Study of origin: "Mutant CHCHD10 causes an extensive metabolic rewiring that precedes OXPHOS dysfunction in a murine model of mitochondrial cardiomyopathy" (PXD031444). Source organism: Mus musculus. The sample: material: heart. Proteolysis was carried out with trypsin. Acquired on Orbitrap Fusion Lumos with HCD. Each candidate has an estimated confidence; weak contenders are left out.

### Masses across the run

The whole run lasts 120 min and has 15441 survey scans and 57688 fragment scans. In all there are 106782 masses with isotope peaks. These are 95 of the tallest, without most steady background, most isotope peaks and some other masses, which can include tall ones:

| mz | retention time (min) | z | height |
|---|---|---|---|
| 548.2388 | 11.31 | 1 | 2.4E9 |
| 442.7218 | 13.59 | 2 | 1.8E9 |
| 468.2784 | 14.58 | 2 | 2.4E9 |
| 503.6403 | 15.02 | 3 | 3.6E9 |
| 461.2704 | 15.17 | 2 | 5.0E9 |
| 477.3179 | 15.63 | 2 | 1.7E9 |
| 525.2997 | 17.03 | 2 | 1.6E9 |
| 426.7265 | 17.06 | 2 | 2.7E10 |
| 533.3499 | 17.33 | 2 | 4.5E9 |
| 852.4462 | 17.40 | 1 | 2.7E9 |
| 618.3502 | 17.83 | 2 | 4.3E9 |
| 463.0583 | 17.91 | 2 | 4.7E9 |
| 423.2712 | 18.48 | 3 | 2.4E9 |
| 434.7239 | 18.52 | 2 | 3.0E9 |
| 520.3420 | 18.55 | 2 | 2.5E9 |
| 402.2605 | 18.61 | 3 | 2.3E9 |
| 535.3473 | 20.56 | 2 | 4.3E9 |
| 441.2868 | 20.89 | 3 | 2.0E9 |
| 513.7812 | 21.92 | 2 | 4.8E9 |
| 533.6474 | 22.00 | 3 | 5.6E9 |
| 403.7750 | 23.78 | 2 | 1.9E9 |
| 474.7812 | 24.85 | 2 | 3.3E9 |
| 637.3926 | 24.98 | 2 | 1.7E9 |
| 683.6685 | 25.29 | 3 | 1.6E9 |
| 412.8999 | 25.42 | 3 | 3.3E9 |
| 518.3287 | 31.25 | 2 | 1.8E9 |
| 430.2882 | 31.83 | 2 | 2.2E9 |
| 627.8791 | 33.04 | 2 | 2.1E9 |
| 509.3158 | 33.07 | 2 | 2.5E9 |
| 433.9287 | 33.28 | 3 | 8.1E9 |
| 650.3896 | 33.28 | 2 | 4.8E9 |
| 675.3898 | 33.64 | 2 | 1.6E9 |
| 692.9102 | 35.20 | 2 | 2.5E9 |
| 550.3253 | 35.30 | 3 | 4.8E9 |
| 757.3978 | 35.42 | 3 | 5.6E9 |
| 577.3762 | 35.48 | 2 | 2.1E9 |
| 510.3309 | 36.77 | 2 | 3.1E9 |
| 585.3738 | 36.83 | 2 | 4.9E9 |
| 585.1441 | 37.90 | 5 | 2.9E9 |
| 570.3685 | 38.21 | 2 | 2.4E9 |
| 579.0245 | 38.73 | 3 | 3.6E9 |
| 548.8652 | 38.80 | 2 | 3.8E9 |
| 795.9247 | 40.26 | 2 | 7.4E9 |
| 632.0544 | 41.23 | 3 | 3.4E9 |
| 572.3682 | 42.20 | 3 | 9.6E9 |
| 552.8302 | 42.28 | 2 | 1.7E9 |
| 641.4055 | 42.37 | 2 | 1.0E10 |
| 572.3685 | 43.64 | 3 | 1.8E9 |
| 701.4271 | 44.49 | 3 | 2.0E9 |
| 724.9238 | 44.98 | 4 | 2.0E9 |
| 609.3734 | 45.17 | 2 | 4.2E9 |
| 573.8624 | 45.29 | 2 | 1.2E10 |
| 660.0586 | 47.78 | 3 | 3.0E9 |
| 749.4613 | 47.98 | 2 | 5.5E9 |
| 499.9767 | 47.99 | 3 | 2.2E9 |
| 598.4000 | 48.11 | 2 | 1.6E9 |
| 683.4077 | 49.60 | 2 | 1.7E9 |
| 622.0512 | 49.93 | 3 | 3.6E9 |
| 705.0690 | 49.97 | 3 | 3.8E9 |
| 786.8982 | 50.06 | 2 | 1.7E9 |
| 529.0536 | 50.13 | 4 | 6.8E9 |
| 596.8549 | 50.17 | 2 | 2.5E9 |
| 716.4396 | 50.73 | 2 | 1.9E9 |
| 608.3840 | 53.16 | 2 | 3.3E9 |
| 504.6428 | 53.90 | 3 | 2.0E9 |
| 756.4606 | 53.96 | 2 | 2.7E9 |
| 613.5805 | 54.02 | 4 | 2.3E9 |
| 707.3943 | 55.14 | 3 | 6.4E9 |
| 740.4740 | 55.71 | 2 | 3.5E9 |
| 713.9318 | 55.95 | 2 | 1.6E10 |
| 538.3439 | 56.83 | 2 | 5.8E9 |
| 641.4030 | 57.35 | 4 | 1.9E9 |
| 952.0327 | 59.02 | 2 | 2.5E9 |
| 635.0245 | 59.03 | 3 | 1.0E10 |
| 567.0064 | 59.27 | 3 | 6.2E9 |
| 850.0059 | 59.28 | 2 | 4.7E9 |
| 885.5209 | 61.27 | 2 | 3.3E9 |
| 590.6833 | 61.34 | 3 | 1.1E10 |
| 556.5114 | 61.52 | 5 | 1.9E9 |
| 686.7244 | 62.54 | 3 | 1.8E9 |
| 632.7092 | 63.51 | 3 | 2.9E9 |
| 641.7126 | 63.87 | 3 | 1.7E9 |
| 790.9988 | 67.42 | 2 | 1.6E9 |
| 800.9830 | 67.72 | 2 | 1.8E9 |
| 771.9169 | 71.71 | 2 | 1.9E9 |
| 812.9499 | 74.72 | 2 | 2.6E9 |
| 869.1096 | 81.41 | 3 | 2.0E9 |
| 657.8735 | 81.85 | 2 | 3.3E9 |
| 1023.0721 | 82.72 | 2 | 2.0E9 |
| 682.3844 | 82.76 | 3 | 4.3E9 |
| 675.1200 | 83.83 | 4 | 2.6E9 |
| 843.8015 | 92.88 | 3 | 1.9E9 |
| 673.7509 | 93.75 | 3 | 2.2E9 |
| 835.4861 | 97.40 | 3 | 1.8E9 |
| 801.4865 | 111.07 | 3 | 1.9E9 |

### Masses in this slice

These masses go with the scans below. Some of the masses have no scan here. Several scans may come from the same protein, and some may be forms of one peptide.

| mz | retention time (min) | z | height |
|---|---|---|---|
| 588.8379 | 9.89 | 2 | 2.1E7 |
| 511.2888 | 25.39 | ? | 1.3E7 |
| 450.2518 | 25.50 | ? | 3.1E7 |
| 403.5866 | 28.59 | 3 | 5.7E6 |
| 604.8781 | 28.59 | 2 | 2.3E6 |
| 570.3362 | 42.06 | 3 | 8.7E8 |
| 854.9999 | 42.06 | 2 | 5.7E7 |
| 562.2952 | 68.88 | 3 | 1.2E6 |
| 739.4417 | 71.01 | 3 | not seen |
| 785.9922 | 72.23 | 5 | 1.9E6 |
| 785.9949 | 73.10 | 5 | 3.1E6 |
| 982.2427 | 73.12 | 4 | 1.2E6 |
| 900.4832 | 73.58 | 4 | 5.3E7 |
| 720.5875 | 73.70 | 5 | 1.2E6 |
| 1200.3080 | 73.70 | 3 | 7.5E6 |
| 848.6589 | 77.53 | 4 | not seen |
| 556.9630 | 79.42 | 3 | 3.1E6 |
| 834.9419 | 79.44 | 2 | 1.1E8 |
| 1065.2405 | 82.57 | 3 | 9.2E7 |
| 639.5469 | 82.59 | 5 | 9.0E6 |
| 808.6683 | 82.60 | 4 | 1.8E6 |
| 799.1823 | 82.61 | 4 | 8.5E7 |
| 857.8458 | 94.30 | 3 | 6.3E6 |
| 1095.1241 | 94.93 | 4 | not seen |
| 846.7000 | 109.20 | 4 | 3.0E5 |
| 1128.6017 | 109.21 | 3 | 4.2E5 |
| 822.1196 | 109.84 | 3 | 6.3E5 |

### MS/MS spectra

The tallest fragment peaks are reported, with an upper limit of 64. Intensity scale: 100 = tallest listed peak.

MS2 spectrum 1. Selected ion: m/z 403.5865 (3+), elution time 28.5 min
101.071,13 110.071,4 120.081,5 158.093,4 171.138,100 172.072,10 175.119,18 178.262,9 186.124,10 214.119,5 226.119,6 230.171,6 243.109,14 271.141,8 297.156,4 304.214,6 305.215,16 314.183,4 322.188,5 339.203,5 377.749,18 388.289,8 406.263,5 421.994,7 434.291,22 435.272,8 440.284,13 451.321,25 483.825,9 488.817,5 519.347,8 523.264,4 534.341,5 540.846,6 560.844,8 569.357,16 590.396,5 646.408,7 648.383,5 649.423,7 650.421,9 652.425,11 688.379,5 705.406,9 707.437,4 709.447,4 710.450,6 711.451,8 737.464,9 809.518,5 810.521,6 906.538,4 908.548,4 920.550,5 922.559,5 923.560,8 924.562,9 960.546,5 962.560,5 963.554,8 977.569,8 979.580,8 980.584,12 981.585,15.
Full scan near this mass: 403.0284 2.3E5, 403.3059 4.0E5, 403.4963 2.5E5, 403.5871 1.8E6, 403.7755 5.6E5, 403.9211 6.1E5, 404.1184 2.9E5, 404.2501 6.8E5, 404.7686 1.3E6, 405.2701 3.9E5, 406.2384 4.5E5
Top candidate: AGNVIFRK[+304.2071], 99%
Ions assigned: {"a2": 101.071, "imm F": 120.081, "b3": 243.109, "int. GNV": 271.141, "y2(2+)": 304.214, "whole tag": 305.215, "y3(2+)": 377.749, "y4(2+)": 434.291, "y1": 451.321, "y5(2+)": 483.825, "y6(2+)": 540.846, "y7-NH3(2+)": 560.844, "y7(2+)": 569.357, "y2-NH3": 590.396, "y3-NH3": 737.464}

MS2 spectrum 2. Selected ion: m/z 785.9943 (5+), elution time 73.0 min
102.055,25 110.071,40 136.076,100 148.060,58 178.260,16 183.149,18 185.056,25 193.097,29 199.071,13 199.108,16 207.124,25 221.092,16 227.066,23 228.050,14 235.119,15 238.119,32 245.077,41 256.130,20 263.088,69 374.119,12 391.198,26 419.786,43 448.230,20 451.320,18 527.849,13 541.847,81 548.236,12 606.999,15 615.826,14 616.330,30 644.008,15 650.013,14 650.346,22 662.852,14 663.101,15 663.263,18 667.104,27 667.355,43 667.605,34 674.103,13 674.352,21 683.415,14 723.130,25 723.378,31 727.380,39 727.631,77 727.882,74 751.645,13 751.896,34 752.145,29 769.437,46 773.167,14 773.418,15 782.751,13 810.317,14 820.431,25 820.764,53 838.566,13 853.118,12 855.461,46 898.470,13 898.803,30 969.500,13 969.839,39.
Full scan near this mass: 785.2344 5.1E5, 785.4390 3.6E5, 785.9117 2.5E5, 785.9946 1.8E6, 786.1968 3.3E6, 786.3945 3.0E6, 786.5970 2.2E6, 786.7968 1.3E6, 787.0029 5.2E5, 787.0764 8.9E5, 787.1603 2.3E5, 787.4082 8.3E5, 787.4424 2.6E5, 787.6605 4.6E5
Top candidate: [+304.2071]-TK[+304.2071]PFPWGDGN[+0.9840]HTLFHNPHVNPLPTGYEDE, 75%; [+304.2071]-TK[+304.2071]PFPWGDGNHTLFHN[+0.9840]PHVNPLPTGYEDE, 5%; [+304.2071]-TK[+304.2071]PFPWGDGNHTLFHNPHVN[+0.9840]PLPTGYEDE, 5%
Positional isomers that this scan does not fully resolve.
Ions assigned (first sequence): {"imm E": 102.055, "imm H": 110.071, "imm Y": 136.076, "y1": 148.060, "int. PTG-H2O": 238.119, "y2-H2O": 245.077, "int. PTG": 256.130, "y2": 263.088, "y3-H2O": 374.119, "b2(2+)": 419.786, "int. NPHV": 448.230, "b4(2+)": 541.847, "int. PTGYE": 548.236, "b11(3+)": 616.330, "b12(3+)": 650.013, "b12(3+)+i": 650.346, "int. PTGYED": 663.263, "b6(2+)": 683.415, "b8(2+)": 769.437, "y7": 810.317, "b16(3+)": 820.431, "b16(3+)+i": 820.764, "b2": 838.566, "b10(2+)": 855.461, "b18(3+)": 898.470, "b18(3+)+i": 898.803, "b20(3+)": 969.500, "b20(3+)+i": 969.839}

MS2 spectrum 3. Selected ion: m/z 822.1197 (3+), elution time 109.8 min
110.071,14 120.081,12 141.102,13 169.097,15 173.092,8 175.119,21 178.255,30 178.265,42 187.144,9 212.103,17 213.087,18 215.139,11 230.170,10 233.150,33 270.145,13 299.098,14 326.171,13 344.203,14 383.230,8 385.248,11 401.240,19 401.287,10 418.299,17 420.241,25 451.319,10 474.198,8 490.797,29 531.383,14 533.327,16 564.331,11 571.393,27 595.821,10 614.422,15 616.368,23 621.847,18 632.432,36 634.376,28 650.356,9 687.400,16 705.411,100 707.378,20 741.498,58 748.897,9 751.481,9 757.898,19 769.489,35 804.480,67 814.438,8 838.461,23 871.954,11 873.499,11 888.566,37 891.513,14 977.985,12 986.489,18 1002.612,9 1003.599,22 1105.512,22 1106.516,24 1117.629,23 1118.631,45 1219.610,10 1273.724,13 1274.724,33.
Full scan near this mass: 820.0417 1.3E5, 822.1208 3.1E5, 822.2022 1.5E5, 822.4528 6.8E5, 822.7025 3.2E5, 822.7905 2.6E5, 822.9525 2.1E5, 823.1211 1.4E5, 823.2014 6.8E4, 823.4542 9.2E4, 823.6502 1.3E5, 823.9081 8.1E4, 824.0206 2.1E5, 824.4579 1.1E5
Top candidate: [+304.2071]-DLTAVSNNAGVDN[+0.9840]FGLGLLLR, 85%; [+304.2071]-DLTAVSNNAGVDNFGLGLLLR selected as M+1, 5%
The 1 Da shift has two readings: isotope or deamidation.
Ions assigned (first sequence): {"imm F": 120.081, "int. TA": 173.092, "y1": 175.119, "int. LT-CO": 187.144, "int. LT": 215.139, "int. LTAV": 385.248, "y3": 401.287, "b1": 420.241, "b2": 533.327, "y5": 571.393, "b3-H2O": 616.368, "b3": 634.376, "b4-H2O": 687.400, "b4": 705.411, "y7": 741.498, "b5": 804.480, "y17-NH3(2+)": 871.954, "b6-H2O": 873.499, "y8": 888.566, "b6": 891.513, "y9": 1003.599, "y10": 1118.631, "y12": 1274.724}

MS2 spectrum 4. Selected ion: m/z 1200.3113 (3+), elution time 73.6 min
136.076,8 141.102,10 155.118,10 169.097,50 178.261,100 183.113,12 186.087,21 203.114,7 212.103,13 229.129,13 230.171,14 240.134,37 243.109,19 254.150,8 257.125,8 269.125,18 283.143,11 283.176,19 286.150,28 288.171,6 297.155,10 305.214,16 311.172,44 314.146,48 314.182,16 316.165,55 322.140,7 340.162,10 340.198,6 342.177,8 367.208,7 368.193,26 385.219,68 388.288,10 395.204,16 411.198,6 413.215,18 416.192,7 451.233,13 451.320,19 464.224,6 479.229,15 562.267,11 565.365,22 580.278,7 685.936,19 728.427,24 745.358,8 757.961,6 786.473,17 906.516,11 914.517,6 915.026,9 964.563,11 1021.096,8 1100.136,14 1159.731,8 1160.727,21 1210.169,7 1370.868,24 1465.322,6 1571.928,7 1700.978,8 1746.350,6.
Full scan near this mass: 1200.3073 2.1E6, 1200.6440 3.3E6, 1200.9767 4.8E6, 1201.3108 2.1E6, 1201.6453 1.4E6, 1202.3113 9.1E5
Top candidate: AGGAGVPAFYTSTGYGTLVQEGGSPIK[+304.2071]YNK[+304.2071], 99%
Ions assigned: {"imm Y": 136.076, "b3": 186.087, "a4": 229.129, "int. GGAG": 243.109, "int. GVP": 254.150, "b4": 257.125, "a5": 286.150, "whole tag": 305.214, "b5": 314.146, "int. PAF": 316.165, "int. TGY": 322.140, "a6": 385.219, "b6-H2O": 395.204, "b6": 413.215, "y1": 451.320, "int. PAFY": 479.229, "y2": 565.365, "int. PAFYT": 580.278, "y6(2+)": 685.936, "y3": 728.427, "y8(2+)": 757.961, "y9(2+)": 786.473, "y11-NH3(2+)": 906.516, "y11(2+)": 915.026, "y12(2+)": 964.563, "y13(2+)": 1021.096, "y15(2+)": 1100.136, "y4": 1160.727, "y17(2+)": 1210.169, "y6": 1370.868, "y9": 1571.928, "y10": 1700.978}

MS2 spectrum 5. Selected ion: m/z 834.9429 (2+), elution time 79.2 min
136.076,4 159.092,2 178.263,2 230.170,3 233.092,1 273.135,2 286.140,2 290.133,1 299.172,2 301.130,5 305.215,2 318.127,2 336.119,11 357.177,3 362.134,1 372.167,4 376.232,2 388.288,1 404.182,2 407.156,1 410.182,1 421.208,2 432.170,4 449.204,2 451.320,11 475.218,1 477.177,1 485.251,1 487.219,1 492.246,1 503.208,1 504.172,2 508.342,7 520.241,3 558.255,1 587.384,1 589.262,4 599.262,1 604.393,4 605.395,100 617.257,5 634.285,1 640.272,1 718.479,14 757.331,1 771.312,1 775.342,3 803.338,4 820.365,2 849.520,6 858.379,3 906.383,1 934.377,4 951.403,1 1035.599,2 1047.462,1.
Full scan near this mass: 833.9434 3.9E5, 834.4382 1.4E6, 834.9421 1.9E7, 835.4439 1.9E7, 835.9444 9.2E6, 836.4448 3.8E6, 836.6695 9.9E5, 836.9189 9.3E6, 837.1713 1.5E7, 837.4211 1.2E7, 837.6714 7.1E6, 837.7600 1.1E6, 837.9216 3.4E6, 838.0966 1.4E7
Top candidate: YGDLANWMIPGK[+304.2071], 99%
Ions assigned: {"imm Y": 136.076, "imm W": 159.092, "int. NW-CO": 273.135, "int. GDL": 286.140, "int. WM-CO": 290.133, "int. LAN": 299.172, "int. NW": 301.130, "whole tag": 305.215, "int. WM": 318.127, "b3": 336.119, "int. GDLA": 357.177, "int. ANW": 372.167, "a4": 421.208, "int. NWM": 432.170, "b4": 449.204, "y1": 451.320, "int. LANW": 485.251, "a5": 492.246, "int. ANWM": 503.208, "y2": 508.342, "b5": 520.241, "y3-H2O": 587.384, "y3": 605.395, "b6-NH3": 617.257, "b6": 634.285, "y4": 718.479, "b7-NH3": 803.338, "b7": 820.365, "y5": 849.520, "b8-NH3": 934.377, "b8": 951.403, "y6": 1035.599, "b9-NH3": 1047.462}

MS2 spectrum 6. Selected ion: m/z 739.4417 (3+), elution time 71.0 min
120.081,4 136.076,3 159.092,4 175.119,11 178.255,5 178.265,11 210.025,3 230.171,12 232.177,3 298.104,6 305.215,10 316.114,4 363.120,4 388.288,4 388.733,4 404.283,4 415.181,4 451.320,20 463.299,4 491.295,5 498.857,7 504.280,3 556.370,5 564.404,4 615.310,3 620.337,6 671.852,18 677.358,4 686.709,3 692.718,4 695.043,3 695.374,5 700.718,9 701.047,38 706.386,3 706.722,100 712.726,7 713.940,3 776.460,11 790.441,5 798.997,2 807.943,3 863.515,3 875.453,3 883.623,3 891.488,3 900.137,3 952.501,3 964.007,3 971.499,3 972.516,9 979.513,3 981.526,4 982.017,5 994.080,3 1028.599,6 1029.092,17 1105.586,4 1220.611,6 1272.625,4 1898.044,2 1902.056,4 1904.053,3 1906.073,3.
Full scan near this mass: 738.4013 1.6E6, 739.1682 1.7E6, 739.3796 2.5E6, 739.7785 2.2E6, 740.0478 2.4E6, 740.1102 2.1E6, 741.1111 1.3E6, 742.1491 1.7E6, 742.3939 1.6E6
Top candidate: [+304.2071]-WEGLTVDDIK[+304.2071]K[+304.2071], 99%
Ions assigned: {"imm W": 159.092, "whole tag": 305.215, "y1": 451.320, "a1": 463.299, "b1": 491.295, "y3(2+)": 498.857, "y4(2+)": 556.370, "b2": 620.337, "b3": 677.358, "y7(2+)": 713.940, "b4": 790.441, "y9(2+)": 798.997, "y10(2+)": 863.515, "y2": 883.623, "b5": 891.488, "b7": 1105.586, "b8": 1220.611}

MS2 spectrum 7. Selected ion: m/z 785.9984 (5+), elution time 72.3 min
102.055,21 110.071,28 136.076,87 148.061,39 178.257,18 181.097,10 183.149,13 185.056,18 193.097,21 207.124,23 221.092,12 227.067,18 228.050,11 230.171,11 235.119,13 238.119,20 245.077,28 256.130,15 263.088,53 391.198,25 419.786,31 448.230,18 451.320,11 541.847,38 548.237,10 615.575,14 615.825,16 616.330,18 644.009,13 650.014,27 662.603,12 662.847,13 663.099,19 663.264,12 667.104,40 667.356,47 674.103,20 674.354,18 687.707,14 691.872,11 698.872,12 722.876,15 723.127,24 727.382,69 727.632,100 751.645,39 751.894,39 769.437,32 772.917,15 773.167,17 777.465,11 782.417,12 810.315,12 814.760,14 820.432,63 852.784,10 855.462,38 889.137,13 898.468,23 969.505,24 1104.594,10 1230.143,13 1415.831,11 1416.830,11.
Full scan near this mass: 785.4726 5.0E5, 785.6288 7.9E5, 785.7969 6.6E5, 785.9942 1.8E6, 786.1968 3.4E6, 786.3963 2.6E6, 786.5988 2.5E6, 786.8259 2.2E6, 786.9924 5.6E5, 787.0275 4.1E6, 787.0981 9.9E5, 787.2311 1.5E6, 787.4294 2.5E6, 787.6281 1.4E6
Top candidate: [+304.2071]-TK[+304.2071]PFPWGDGN[+0.9840]HTLFHNPHVNPLPTGYEDE, 90%
Ions assigned: {"imm E": 102.055, "imm H": 110.071, "imm Y": 136.076, "y1": 148.061, "int. PTG-H2O": 238.119, "y2-H2O": 245.077, "int. PTG": 256.130, "y2": 263.088, "b2(2+)": 419.786, "int. NPHV": 448.230, "b4(2+)": 541.847, "int. PTGYE": 548.237, "b11(3+)": 616.330, "b12(3+)": 650.014, "int. PTGYED": 663.264, "b13(3+)": 687.707, "b8(2+)": 769.437, "b15(3+)": 782.417, "y7": 810.315, "b16(3+)": 820.432, "b17(3+)": 852.784, "b10(2+)": 855.462, "b18(3+)": 898.468, "b20(3+)": 969.505, "b14(2+)": 1104.594, "b16(2+)": 1230.143}

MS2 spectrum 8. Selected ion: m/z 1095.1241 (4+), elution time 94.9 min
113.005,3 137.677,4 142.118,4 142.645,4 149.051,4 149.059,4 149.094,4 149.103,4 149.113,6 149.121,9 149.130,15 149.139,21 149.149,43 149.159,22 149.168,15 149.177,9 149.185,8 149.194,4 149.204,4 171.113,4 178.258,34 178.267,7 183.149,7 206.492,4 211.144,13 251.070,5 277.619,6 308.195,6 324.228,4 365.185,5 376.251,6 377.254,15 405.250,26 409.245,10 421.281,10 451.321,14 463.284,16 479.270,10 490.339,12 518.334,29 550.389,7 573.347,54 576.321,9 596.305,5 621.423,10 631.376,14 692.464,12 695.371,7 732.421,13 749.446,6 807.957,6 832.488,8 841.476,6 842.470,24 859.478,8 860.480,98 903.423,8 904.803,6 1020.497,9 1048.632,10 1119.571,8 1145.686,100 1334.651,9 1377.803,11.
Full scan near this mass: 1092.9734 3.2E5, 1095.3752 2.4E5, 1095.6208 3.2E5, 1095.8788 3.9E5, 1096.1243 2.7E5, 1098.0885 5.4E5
Top candidate: [+304.2071]-ASPATQPPPLLPPSTPGPDATVVGSAPTPLLPPSATAAVK[+304.2071], 90%
Ions assigned: {"int. AV": 171.113, "int. PL-CO": 183.149, "int. PL": 211.144, "int. PPL": 308.195, "int. PLL": 324.228, "b1": 376.251, "int. PPPL": 405.250, "int. PTPL": 409.245, "int. PPLL": 421.281, "y1": 451.321, "b2": 463.284, "int. PPPLL": 518.334, "y2": 550.389, "y9(2+)": 573.347, "y3": 621.423, "b4": 631.376, "y4": 692.464, "b5": 732.421, "a6": 832.488, "b6-H2O": 842.470, "b6": 860.480, "y8": 1048.632, "y9": 1145.686, "b11": 1377.803}

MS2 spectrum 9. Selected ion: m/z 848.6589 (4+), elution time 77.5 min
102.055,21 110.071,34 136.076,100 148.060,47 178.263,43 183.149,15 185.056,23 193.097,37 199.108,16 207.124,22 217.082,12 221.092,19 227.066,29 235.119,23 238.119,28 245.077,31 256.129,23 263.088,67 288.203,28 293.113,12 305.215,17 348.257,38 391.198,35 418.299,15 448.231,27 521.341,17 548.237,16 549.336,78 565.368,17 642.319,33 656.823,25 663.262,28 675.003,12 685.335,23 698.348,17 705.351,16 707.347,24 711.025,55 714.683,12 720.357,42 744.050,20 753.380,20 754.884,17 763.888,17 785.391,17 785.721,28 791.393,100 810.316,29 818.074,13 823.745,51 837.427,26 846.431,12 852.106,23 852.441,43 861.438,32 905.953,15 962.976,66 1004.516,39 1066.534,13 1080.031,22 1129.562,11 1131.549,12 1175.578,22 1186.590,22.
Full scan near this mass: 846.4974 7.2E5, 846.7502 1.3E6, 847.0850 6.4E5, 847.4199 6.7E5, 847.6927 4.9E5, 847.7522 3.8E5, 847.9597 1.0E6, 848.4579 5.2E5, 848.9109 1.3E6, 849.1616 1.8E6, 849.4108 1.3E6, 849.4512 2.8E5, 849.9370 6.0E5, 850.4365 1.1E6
Compared with scan 7, this peptide measures about 534.35 Da lighter. The peaks in common include scan 7's y1, y2 and y7. Moved by the same mass, divided by the ion's charge: that scan's b14(2+) to 837.427 (b12(2+) here), b16(2+) to 962.976 (b14(2+) here), b16(3+) to 642.319 (b14(3+) here), b18(3+) to 720.357 (b16(3+) here), b20(3+) to 791.393 (b18(3+) here).
Top candidate: [+304.2071]-PFPWGDGNHTLFHNPHVNPLPTGYEDE, 99%
Ions assigned: {"imm E": 102.055, "imm H": 110.071, "imm Y": 136.076, "y1": 148.060, "int. GY-CO": 193.097, "int. PT": 199.108, "int. PH-CO": 207.124, "int. GY": 221.092, "int. PH": 235.119, "int. PTG-H2O": 238.119, "y2-H2O": 245.077, "int. PTG": 256.129, "y2": 263.088, "int. YE": 293.113, "whole tag": 305.215, "int. NPHV": 448.231, "a2": 521.341, "int. PTGYE": 548.237, "b2": 549.336, "b14(3+)": 642.319, "b9(2+)": 656.823, "int. PTGYED": 663.262, "b10-H2O(2+)": 698.348, "b10(2+)": 707.347, "b16(3+)": 720.357, "b17(3+)": 753.380, "b11-H2O(2+)": 754.884, "b11(2+)": 763.888, "b18(3+)": 791.393, "y7": 810.316, "b19(3+)": 823.745, "b12(2+)": 837.427, "b20(3+)": 861.438, "b13(2+)": 905.953, "b14(2+)": 962.976, "b6": 1004.516, "b16(2+)": 1080.031, "b17(2+)": 1129.562, "b8": 1175.578, "b18(2+)": 1186.590}

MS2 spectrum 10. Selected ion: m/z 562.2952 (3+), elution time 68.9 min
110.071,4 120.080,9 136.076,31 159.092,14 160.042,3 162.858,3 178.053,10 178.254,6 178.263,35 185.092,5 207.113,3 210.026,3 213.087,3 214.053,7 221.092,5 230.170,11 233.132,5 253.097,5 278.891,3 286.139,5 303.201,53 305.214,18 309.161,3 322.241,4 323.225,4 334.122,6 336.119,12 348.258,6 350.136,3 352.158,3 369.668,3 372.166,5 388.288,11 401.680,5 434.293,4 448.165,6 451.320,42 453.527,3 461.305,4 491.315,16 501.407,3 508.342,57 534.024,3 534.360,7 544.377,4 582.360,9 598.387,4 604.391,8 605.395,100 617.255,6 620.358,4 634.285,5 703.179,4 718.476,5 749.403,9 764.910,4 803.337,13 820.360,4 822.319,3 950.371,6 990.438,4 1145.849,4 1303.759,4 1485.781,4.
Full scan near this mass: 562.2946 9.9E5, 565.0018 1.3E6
Against scan 5, the neutral mass is about 15.99 Da heavier. The peaks in common include scan 5's b3, b6, b7, y1, y2, y3 and y4.
Top candidate: YGDLANWM[+15.9949]IPGK[+304.2071], 99%
Ions assigned: {"imm Y": 136.076, "imm W": 159.092, "b2": 221.092, "int. GDL": 286.139, "y3(2+)": 303.201, "whole tag": 305.214, "int. WM[+15.9949]": 334.122, "b3": 336.119, "int. ANW": 372.166, "y1-NH3": 434.293, "int. NWM[+15.9949]": 448.165, "y1": 451.320, "y2-NH3": 491.315, "y2": 508.342, "y3": 605.395, "b6-NH3": 617.255, "b6": 634.285, "y4": 718.476, "b7-NH3": 803.337, "b7": 820.360, "b8-NH3": 950.371}

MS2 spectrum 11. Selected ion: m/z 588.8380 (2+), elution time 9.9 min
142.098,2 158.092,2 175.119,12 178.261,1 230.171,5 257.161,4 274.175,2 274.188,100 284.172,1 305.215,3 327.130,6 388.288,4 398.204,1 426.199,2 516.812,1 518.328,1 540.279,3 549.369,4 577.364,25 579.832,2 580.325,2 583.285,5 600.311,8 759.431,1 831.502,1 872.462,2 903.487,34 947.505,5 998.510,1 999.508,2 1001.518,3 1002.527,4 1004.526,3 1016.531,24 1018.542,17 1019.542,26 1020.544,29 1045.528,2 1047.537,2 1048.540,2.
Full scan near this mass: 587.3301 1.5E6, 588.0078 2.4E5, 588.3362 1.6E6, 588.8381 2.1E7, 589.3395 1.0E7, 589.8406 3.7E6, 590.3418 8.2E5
Top candidate: SGK[+304.2071]PGGDVR, 98%
Ions assigned: {"y1-NH3": 158.092, "y1": 175.119, "y2-NH3": 257.161, "y2": 274.188, "whole tag": 305.215, "int. PGGD": 327.130, "int. PGGDV": 426.199, "y7(2+)": 516.812, "a3": 549.369, "b3": 577.364, "precursor-H2O(2+)": 579.832, "precursor-NH3(2+)": 580.325, "y6-NH3": 583.285, "y6": 600.311, "b7": 903.487}

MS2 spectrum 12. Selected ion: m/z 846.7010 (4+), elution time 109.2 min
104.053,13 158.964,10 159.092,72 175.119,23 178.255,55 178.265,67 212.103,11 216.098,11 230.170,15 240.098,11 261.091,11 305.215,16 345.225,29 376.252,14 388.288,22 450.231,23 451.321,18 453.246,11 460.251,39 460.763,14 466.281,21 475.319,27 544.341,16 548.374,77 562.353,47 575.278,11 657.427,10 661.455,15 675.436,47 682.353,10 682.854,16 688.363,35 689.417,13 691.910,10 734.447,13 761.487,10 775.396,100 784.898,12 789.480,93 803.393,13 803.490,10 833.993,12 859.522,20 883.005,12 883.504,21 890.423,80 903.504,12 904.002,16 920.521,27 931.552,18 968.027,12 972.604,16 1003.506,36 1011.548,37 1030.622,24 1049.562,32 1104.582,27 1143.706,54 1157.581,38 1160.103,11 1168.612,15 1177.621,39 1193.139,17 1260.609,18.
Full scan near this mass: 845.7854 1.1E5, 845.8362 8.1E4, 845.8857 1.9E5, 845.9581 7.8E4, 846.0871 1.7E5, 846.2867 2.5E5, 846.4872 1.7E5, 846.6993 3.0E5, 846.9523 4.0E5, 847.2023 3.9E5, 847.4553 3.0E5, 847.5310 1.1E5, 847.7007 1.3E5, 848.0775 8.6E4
Top candidate: [+304.2071]-GISLNMEQWSQLK[+304.2071]EQISDIDDAVR, 99%
Ions assigned: {"imm M": 104.053, "imm W": 159.092, "y1": 175.119, "int. SQ": 216.098, "int. ME": 261.091, "whole tag": 305.215, "y3": 345.225, "y4": 460.251, "b2": 475.319, "b3-H2O": 544.341, "b3": 562.353, "y5": 575.278, "b4-H2O": 657.427, "b4": 675.436, "y6": 688.363, "a5": 761.487, "b5": 789.480, "y7": 803.393, "int. QLK[+304.2071]E": 803.490, "y8": 890.423, "y13(2+)": 903.504, "y13(2+)+i": 904.002, "b6": 920.521, "y9": 1003.506, "b7": 1049.562, "b8": 1177.621, "y11": 1260.609}

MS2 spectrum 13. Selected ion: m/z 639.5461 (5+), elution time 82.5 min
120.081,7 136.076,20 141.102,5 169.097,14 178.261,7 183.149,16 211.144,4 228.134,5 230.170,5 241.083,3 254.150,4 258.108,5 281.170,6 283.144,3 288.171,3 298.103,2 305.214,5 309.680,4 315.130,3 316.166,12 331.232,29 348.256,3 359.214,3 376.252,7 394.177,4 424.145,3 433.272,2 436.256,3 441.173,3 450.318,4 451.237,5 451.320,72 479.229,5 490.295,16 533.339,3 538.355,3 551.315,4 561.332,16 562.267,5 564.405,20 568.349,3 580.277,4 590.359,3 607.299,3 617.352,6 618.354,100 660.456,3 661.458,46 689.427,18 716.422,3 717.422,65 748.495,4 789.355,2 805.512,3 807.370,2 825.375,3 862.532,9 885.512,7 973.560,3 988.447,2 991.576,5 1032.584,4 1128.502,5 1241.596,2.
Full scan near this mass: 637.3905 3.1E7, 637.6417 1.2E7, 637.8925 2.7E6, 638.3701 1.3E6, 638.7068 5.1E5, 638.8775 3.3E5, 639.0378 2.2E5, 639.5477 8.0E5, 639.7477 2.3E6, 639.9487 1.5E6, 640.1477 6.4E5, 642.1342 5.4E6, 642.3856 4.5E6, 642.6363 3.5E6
Top candidate: [+304.2071]-AGGAGVPAFYTSTGYGTLVQEGGSPIK[+304.2071], 99%
Ions assigned: {"imm F": 120.081, "imm Y": 136.076, "int. PA-CO": 141.102, "int. PA": 169.097, "int. PI-CO": 183.149, "int. PI": 211.144, "int. VQ": 228.134, "int. GVP": 254.150, "int. QE": 258.108, "whole tag": 305.214, "int. QEG": 315.130, "int. PAF": 316.166, "y3(2+)": 331.232, "a1": 348.256, "b1": 376.252, "b2": 433.272, "y1": 451.320, "int. PAFY": 479.229, "b3": 490.295, "a4": 533.339, "y8-H2O(2+)": 551.315, "b4": 561.332, "y2": 564.405, "int. PAFYT": 580.277, "a5": 590.359, "b5": 618.354, "y3": 661.458, "a6": 689.427, "b6": 717.422, "y4": 748.495, "y5": 805.512, "y6": 862.532, "b8": 885.512, "y7-H2O": 973.560, "y7": 991.576, "b9": 1032.584}

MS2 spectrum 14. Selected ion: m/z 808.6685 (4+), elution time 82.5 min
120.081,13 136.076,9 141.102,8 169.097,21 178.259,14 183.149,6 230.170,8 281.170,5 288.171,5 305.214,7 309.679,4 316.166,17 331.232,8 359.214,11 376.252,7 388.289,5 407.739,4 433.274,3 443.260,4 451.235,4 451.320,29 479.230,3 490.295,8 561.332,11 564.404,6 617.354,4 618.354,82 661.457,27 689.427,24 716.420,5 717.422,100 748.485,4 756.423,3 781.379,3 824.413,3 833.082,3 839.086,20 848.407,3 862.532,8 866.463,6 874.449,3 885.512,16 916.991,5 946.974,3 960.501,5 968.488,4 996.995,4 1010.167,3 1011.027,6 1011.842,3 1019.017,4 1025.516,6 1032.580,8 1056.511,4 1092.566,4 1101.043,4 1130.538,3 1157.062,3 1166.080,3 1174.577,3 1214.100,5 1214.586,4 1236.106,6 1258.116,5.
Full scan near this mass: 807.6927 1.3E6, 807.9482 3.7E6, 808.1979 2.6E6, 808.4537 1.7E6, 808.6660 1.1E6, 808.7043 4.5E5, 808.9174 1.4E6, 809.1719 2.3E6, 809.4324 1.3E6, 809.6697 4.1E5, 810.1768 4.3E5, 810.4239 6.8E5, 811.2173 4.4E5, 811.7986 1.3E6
Relative to scan 13, the neutral mass is about 37.95 Da heavier. Recurring here: that scan's b8, b9, y1, y2, y3, y3(2+), y4 and y6.
Top candidate: [+304.2071]-AGGAGVPAFYTSTGYGTLVQEGGSPIK[+304.2071] plus a calcium ion in place of two protons (+37.947 Da), site not determined, 90%
Ions assigned: {"imm F": 120.081, "imm Y": 136.076, "int. PA-CO": 141.102, "int. PA": 169.097, "whole tag": 305.214, "int. PAF": 316.166, "y3(2+)": 331.232, "b1": 376.252, "b2": 433.274, "y1": 451.320, "int. PAFY": 479.230, "b3": 490.295, "b4": 561.332, "y2": 564.404, "b5": 618.354, "y3": 661.457, "a6": 689.427, "b6": 717.422, "y4": 748.485, "y6": 862.532, "y14(2+)": 874.449, "b8": 885.512, "y16(2+)": 968.488, "y17(2+)": 1019.017, "b9": 1032.580, "y21(2+)": 1258.116}

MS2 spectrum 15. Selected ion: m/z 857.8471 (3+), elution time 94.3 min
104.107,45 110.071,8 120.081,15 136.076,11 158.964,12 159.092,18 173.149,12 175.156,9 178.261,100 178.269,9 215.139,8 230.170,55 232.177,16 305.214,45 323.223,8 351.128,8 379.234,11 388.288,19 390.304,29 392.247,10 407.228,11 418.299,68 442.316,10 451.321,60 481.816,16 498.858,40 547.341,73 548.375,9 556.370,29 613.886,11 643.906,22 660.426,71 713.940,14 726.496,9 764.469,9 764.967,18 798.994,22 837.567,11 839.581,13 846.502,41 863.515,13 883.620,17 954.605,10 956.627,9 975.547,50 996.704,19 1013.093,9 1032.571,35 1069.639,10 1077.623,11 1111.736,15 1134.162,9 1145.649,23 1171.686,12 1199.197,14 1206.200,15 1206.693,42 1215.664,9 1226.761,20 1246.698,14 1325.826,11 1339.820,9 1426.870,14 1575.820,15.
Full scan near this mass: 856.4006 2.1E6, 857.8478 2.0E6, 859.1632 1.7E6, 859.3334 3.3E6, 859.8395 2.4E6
Against scan 6, this peptide measures about 355.22 Da heavier. Recurring here: scan 6's y1, y2, y3(2+), y4(2+), y7(2+), y9(2+) and y10(2+). Moved by the same mass: scan 6's b1 to 846.502 (b4 here), b2 to 975.547 (b5 here), b3 to 1032.571 (b6 here), b4 to 1145.649 (b7 here), b5 to 1246.698 (b8 here).
Top candidate: [+304.2071]-IELWEGLTVDDIK[+304.2071]K[+304.2071], 99%
Ions assigned: {"imm W": 159.092, "int. LT": 215.139, "whole tag": 305.214, "a1": 390.304, "b1": 418.299, "y2(2+)": 442.316, "y1": 451.321, "y3(2+)": 498.858, "b2": 547.341, "y4(2+)": 556.370, "y5(2+)": 613.886, "b3": 660.426, "y7(2+)": 713.940, "y9(2+)": 798.994, "b4": 846.502, "y10(2+)": 863.515, "y2": 883.620, "b5": 975.547, "y3": 996.704, "y12(2+)": 1013.093, "b6": 1032.571, "y13(2+)": 1077.623, "y4": 1111.736, "b7": 1145.649, "y5": 1226.761, "b8": 1246.698, "y6": 1325.826, "y7": 1426.870, "b11": 1575.820}

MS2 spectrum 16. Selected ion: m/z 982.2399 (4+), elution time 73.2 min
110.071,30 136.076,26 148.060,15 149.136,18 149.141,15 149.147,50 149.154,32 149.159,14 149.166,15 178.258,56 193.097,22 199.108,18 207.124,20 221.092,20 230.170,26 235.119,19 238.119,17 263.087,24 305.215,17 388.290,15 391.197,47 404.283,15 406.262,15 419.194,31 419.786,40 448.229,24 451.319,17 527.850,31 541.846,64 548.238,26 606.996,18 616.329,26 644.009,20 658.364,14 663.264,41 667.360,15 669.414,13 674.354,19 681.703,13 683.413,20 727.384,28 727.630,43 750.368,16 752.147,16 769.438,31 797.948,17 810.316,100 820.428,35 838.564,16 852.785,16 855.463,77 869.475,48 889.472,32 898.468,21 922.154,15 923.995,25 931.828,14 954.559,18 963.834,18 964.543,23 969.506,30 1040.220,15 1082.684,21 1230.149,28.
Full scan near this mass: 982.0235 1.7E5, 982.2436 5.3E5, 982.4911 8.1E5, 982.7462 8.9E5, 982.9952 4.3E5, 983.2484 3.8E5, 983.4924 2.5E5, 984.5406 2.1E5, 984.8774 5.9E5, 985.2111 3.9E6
The same neutral mass as scan 7, at another charge. Recurring here: scan 7's b16(2+), b16(3+), b17(3+), b18(3+), b20(3+), y1, y2 and y7.
Top candidate: [+304.2071]-TK[+304.2071]PFPWGDGN[+0.9840]HTLFHNPHVNPLPTGYEDE, 95%
Ions assigned: {"imm H": 110.071, "imm Y": 136.076, "y1": 148.060, "int. GY-CO": 193.097, "int. PT": 199.108, "int. PH-CO": 207.124, "int. GY": 221.092, "int. PH": 235.119, "y2": 263.087, "whole tag": 305.215, "b1": 406.262, "int. PTGY": 419.194, "b2(2+)": 419.786, "int. NPHV": 448.229, "b4(2+)": 541.846, "int. PTGYE": 548.238, "b11(3+)": 616.329, "int. PHVNPL": 658.364, "int. PTGYED": 663.264, "b6(2+)": 683.413, "b8(2+)": 769.438, "b9(2+)": 797.948, "y7": 810.316, "b16(3+)": 820.428, "b2": 838.564, "b17(3+)": 852.785, "b10(2+)": 855.463, "b18(3+)": 898.468, "b11(2+)": 923.995, "b20(3+)": 969.506, "b4": 1082.684, "b16(2+)": 1230.149}

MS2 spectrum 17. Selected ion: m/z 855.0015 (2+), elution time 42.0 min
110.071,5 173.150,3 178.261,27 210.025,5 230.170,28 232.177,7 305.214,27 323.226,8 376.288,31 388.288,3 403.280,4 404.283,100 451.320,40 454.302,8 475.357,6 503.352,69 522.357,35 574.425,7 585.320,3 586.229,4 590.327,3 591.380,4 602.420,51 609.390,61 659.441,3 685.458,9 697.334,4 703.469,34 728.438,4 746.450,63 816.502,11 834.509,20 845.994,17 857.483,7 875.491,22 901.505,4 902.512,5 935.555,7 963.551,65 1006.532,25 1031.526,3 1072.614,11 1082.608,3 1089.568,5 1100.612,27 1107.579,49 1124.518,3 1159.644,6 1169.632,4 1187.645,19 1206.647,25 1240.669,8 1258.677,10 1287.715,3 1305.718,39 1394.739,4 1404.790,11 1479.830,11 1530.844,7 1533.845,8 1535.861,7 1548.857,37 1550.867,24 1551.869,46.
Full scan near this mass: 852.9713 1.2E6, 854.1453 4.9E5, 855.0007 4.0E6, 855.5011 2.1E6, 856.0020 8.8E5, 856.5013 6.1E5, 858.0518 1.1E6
Top candidate: [+304.2071]-VVVTMEHSAK[+304.2071], 99%
Ions assigned: {"imm H": 110.071, "whole tag": 305.214, "a1": 376.288, "b1": 404.283, "y1": 451.320, "a2": 475.357, "b2": 503.352, "y2": 522.357, "a3": 574.425, "b8-H2O(2+)": 585.320, "y3-H2O": 591.380, "b3": 602.420, "y3": 609.390, "b4-H2O": 685.458, "b4": 703.469, "y4-H2O": 728.438, "y4": 746.450, "b5-H2O": 816.502, "b5": 834.509, "precursor-H2O(2+)": 845.994, "y5-H2O": 857.483, "y5": 875.491, "a6": 935.555, "b6": 963.551, "y6": 1006.532, "a7": 1072.614, "b7-H2O": 1082.608, "y7-H2O": 1089.568, "b7": 1100.612, "y7": 1107.579, "a8": 1159.644, "b8-H2O": 1169.632, "b8": 1187.645, "y8": 1206.647, "b9-H2O": 1240.669, "b9": 1258.677, "y9-H2O": 1287.715, "y9": 1305.718}

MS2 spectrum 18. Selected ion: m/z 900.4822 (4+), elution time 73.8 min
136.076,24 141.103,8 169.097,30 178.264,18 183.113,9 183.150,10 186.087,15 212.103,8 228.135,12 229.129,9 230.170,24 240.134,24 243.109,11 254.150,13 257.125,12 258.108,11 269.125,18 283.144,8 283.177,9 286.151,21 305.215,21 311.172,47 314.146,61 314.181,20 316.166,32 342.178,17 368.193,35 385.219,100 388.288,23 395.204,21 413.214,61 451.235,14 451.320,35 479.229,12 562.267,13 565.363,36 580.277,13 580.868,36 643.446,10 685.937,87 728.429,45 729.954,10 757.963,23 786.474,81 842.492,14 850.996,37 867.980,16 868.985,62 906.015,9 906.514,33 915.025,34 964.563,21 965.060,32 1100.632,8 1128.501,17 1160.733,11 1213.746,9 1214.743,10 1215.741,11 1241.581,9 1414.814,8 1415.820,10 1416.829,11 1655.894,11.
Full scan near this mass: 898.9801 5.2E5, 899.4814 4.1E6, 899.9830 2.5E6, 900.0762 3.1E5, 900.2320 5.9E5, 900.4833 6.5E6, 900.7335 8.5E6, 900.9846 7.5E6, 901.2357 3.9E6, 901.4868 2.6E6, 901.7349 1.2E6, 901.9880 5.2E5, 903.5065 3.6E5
The same neutral mass as scan 4, in a different charge state and at about the same time. Shared peaks include scan 4's y2, y3, y4, y6(2+), y8(2+), y9(2+), y11(2+) and y12(2+).
Top candidate: AGGAGVPAFYTSTGYGTLVQEGGSPIK[+304.2071]YNK[+304.2071], 90%
Ions assigned: {"imm Y": 136.076, "int. PA-CO": 141.103, "int. PA": 169.097, "b3": 186.087, "int. VQ": 228.135, "a4": 229.129, "int. GGAG": 243.109, "int. GVP": 254.150, "b4": 257.125, "int. QE": 258.108, "a5": 286.151, "whole tag": 305.215, "b5": 314.146, "int. PAF": 316.166, "a6": 385.219, "b6-H2O": 395.204, "b6": 413.214, "y1": 451.320, "int. PAFY": 479.229, "y2": 565.363, "int. PAFYT": 580.277, "y4(2+)": 580.868, "int. PIK[+304.2071]": 643.446, "y6(2+)": 685.937, "y3": 728.429, "y8(2+)": 757.963, "y9(2+)": 786.474, "y10(2+)": 850.996, "y11-H2O(2+)": 906.015, "y11-NH3(2+)": 906.514, "y11(2+)": 915.025, "y12(2+)": 964.563, "y12(2+)+i": 965.060, "y4": 1160.733}

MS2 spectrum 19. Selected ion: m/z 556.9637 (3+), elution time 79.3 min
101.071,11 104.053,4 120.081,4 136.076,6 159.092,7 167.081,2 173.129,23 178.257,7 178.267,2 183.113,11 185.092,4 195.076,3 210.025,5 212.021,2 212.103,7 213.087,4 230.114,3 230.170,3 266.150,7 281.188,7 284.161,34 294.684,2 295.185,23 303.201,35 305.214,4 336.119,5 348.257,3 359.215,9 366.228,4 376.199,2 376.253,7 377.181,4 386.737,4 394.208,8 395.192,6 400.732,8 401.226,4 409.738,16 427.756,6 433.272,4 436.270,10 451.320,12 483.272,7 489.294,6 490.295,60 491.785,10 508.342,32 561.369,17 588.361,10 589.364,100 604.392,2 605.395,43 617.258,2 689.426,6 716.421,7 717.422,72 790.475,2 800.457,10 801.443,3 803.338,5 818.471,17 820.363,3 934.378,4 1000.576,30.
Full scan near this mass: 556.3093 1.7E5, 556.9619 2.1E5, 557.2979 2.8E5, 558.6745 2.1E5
The same neutral mass as scan 5, in a different charge state and at about the same time. Recurring here: scan 5's b3, b7, y1, y2 and y3.
Top candidate: YGDLANWMIPGK[+304.2071], 85%
Ions assigned: {"imm M": 104.053, "imm Y": 136.076, "imm W": 159.092, "y3(2+)": 303.201, "whole tag": 305.214, "b3": 336.119, "y1": 451.320, "y2": 508.342, "y3": 605.395, "b6-NH3": 617.258, "b7-NH3": 803.338, "b7": 820.363, "b8-NH3": 934.378}

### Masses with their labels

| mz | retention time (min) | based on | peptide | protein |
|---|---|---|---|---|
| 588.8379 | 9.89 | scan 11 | SGK[+304.2071]PGGDVR | Oxct1 |
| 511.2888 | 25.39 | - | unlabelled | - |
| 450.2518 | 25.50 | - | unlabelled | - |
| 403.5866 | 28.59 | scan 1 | AGNVIFRK[+304.2071] | Oxct1 |
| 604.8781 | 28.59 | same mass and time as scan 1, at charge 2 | AGNVIFRK[+304.2071] | Oxct1 |
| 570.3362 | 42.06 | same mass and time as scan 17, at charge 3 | [+304.2071]-VVVTMEHSAK[+304.2071] | Oxct1 |
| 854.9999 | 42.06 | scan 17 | [+304.2071]-VVVTMEHSAK[+304.2071] | Oxct1 |
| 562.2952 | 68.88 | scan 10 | YGDLANWM[+15.9949]IPGK[+304.2071] | Oxct1 |
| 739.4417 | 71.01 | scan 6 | [+304.2071]-WEGLTVDDIK[+304.2071]K[+304.2071] | Oxct1 |
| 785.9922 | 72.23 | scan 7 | [+304.2071]-TK[+304.2071]PFPWGDGN[+0.9840]HTLFHNPHVNPLPTGYEDE | Cox6a1 |
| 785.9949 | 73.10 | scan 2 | [+304.2071]-TK[+304.2071]PFPWGDGN[+0.9840]HTLFHNPHVNPLPTGYEDE (site uncertain) | Cox6a1 |
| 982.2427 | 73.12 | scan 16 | [+304.2071]-TK[+304.2071]PFPWGDGN[+0.9840]HTLFHNPHVNPLPTGYEDE | Cox6a1 |
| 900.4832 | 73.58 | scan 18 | AGGAGVPAFYTSTGYGTLVQEGGSPIK[+304.2071]YNK[+304.2071] | Oxct1 |
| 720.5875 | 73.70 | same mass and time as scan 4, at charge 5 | AGGAGVPAFYTSTGYGTLVQEGGSPIK[+304.2071]YNK[+304.2071] | Oxct1 |
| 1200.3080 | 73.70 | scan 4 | AGGAGVPAFYTSTGYGTLVQEGGSPIK[+304.2071]YNK[+304.2071] | Oxct1 |
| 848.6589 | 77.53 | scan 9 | [+304.2071]-PFPWGDGNHTLFHNPHVNPLPTGYEDE | Cox6a1 |
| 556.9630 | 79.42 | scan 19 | YGDLANWMIPGK[+304.2071] | Oxct1 |
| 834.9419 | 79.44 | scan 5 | YGDLANWMIPGK[+304.2071] | Oxct1 |
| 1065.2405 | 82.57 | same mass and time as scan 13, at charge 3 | [+304.2071]-AGGAGVPAFYTSTGYGTLVQEGGSPIK[+304.2071] | Oxct1 |
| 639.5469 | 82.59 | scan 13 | [+304.2071]-AGGAGVPAFYTSTGYGTLVQEGGSPIK[+304.2071] | Oxct1 |
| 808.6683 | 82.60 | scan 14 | [+304.2071]-AGGAGVPAFYTSTGYGTLVQEGGSPIK[+304.2071] with a calcium ion in place of two protons (+37.947 Da) (unlocalised) | Oxct1 |
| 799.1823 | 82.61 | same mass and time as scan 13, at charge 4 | [+304.2071]-AGGAGVPAFYTSTGYGTLVQEGGSPIK[+304.2071] | Oxct1 |
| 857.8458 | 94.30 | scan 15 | [+304.2071]-IELWEGLTVDDIK[+304.2071]K[+304.2071] | Oxct1 |
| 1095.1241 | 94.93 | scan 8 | [+304.2071]-ASPATQPPPLLPPSTPGPDATVVGSAPTPLLPPSATAAVK[+304.2071] | Khdrbs1 |
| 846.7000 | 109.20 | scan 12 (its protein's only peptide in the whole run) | [+304.2071]-GISLNMEQWSQLK[+304.2071]EQISDIDDAVR | Sub1 (rests on one peptide) |
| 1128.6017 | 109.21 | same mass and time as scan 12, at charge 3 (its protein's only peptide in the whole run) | [+304.2071]-GISLNMEQWSQLK[+304.2071]EQISDIDDAVR | Sub1 (rests on one peptide) |
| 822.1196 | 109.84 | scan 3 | [+304.2071]-DLTAVSNNAGVDN[+0.9840]FGLGLLLR | Oxct1 |

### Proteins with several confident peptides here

- Scans 1, 3, 4, 5, 6, 10, 11, 13, 14, 15, 17, 18 and 19: 9 peptides of Succinyl-CoA:3-ketoacid coenzyme A transferase 1, mitochondrial (Oxct1, Q9D0K2). These scans cover residues 84-104, 147-176, 218-225, 294-302, 407-418, 437-446 and 487-500 of its 520 residues.
- Scans 2, 7, 9 and 16: 2 peptides of Cytochrome c oxidase subunit 6A1, mitochondrial (Cox6a1, P43024). These scans cover residues 83-111 of its 111 residues.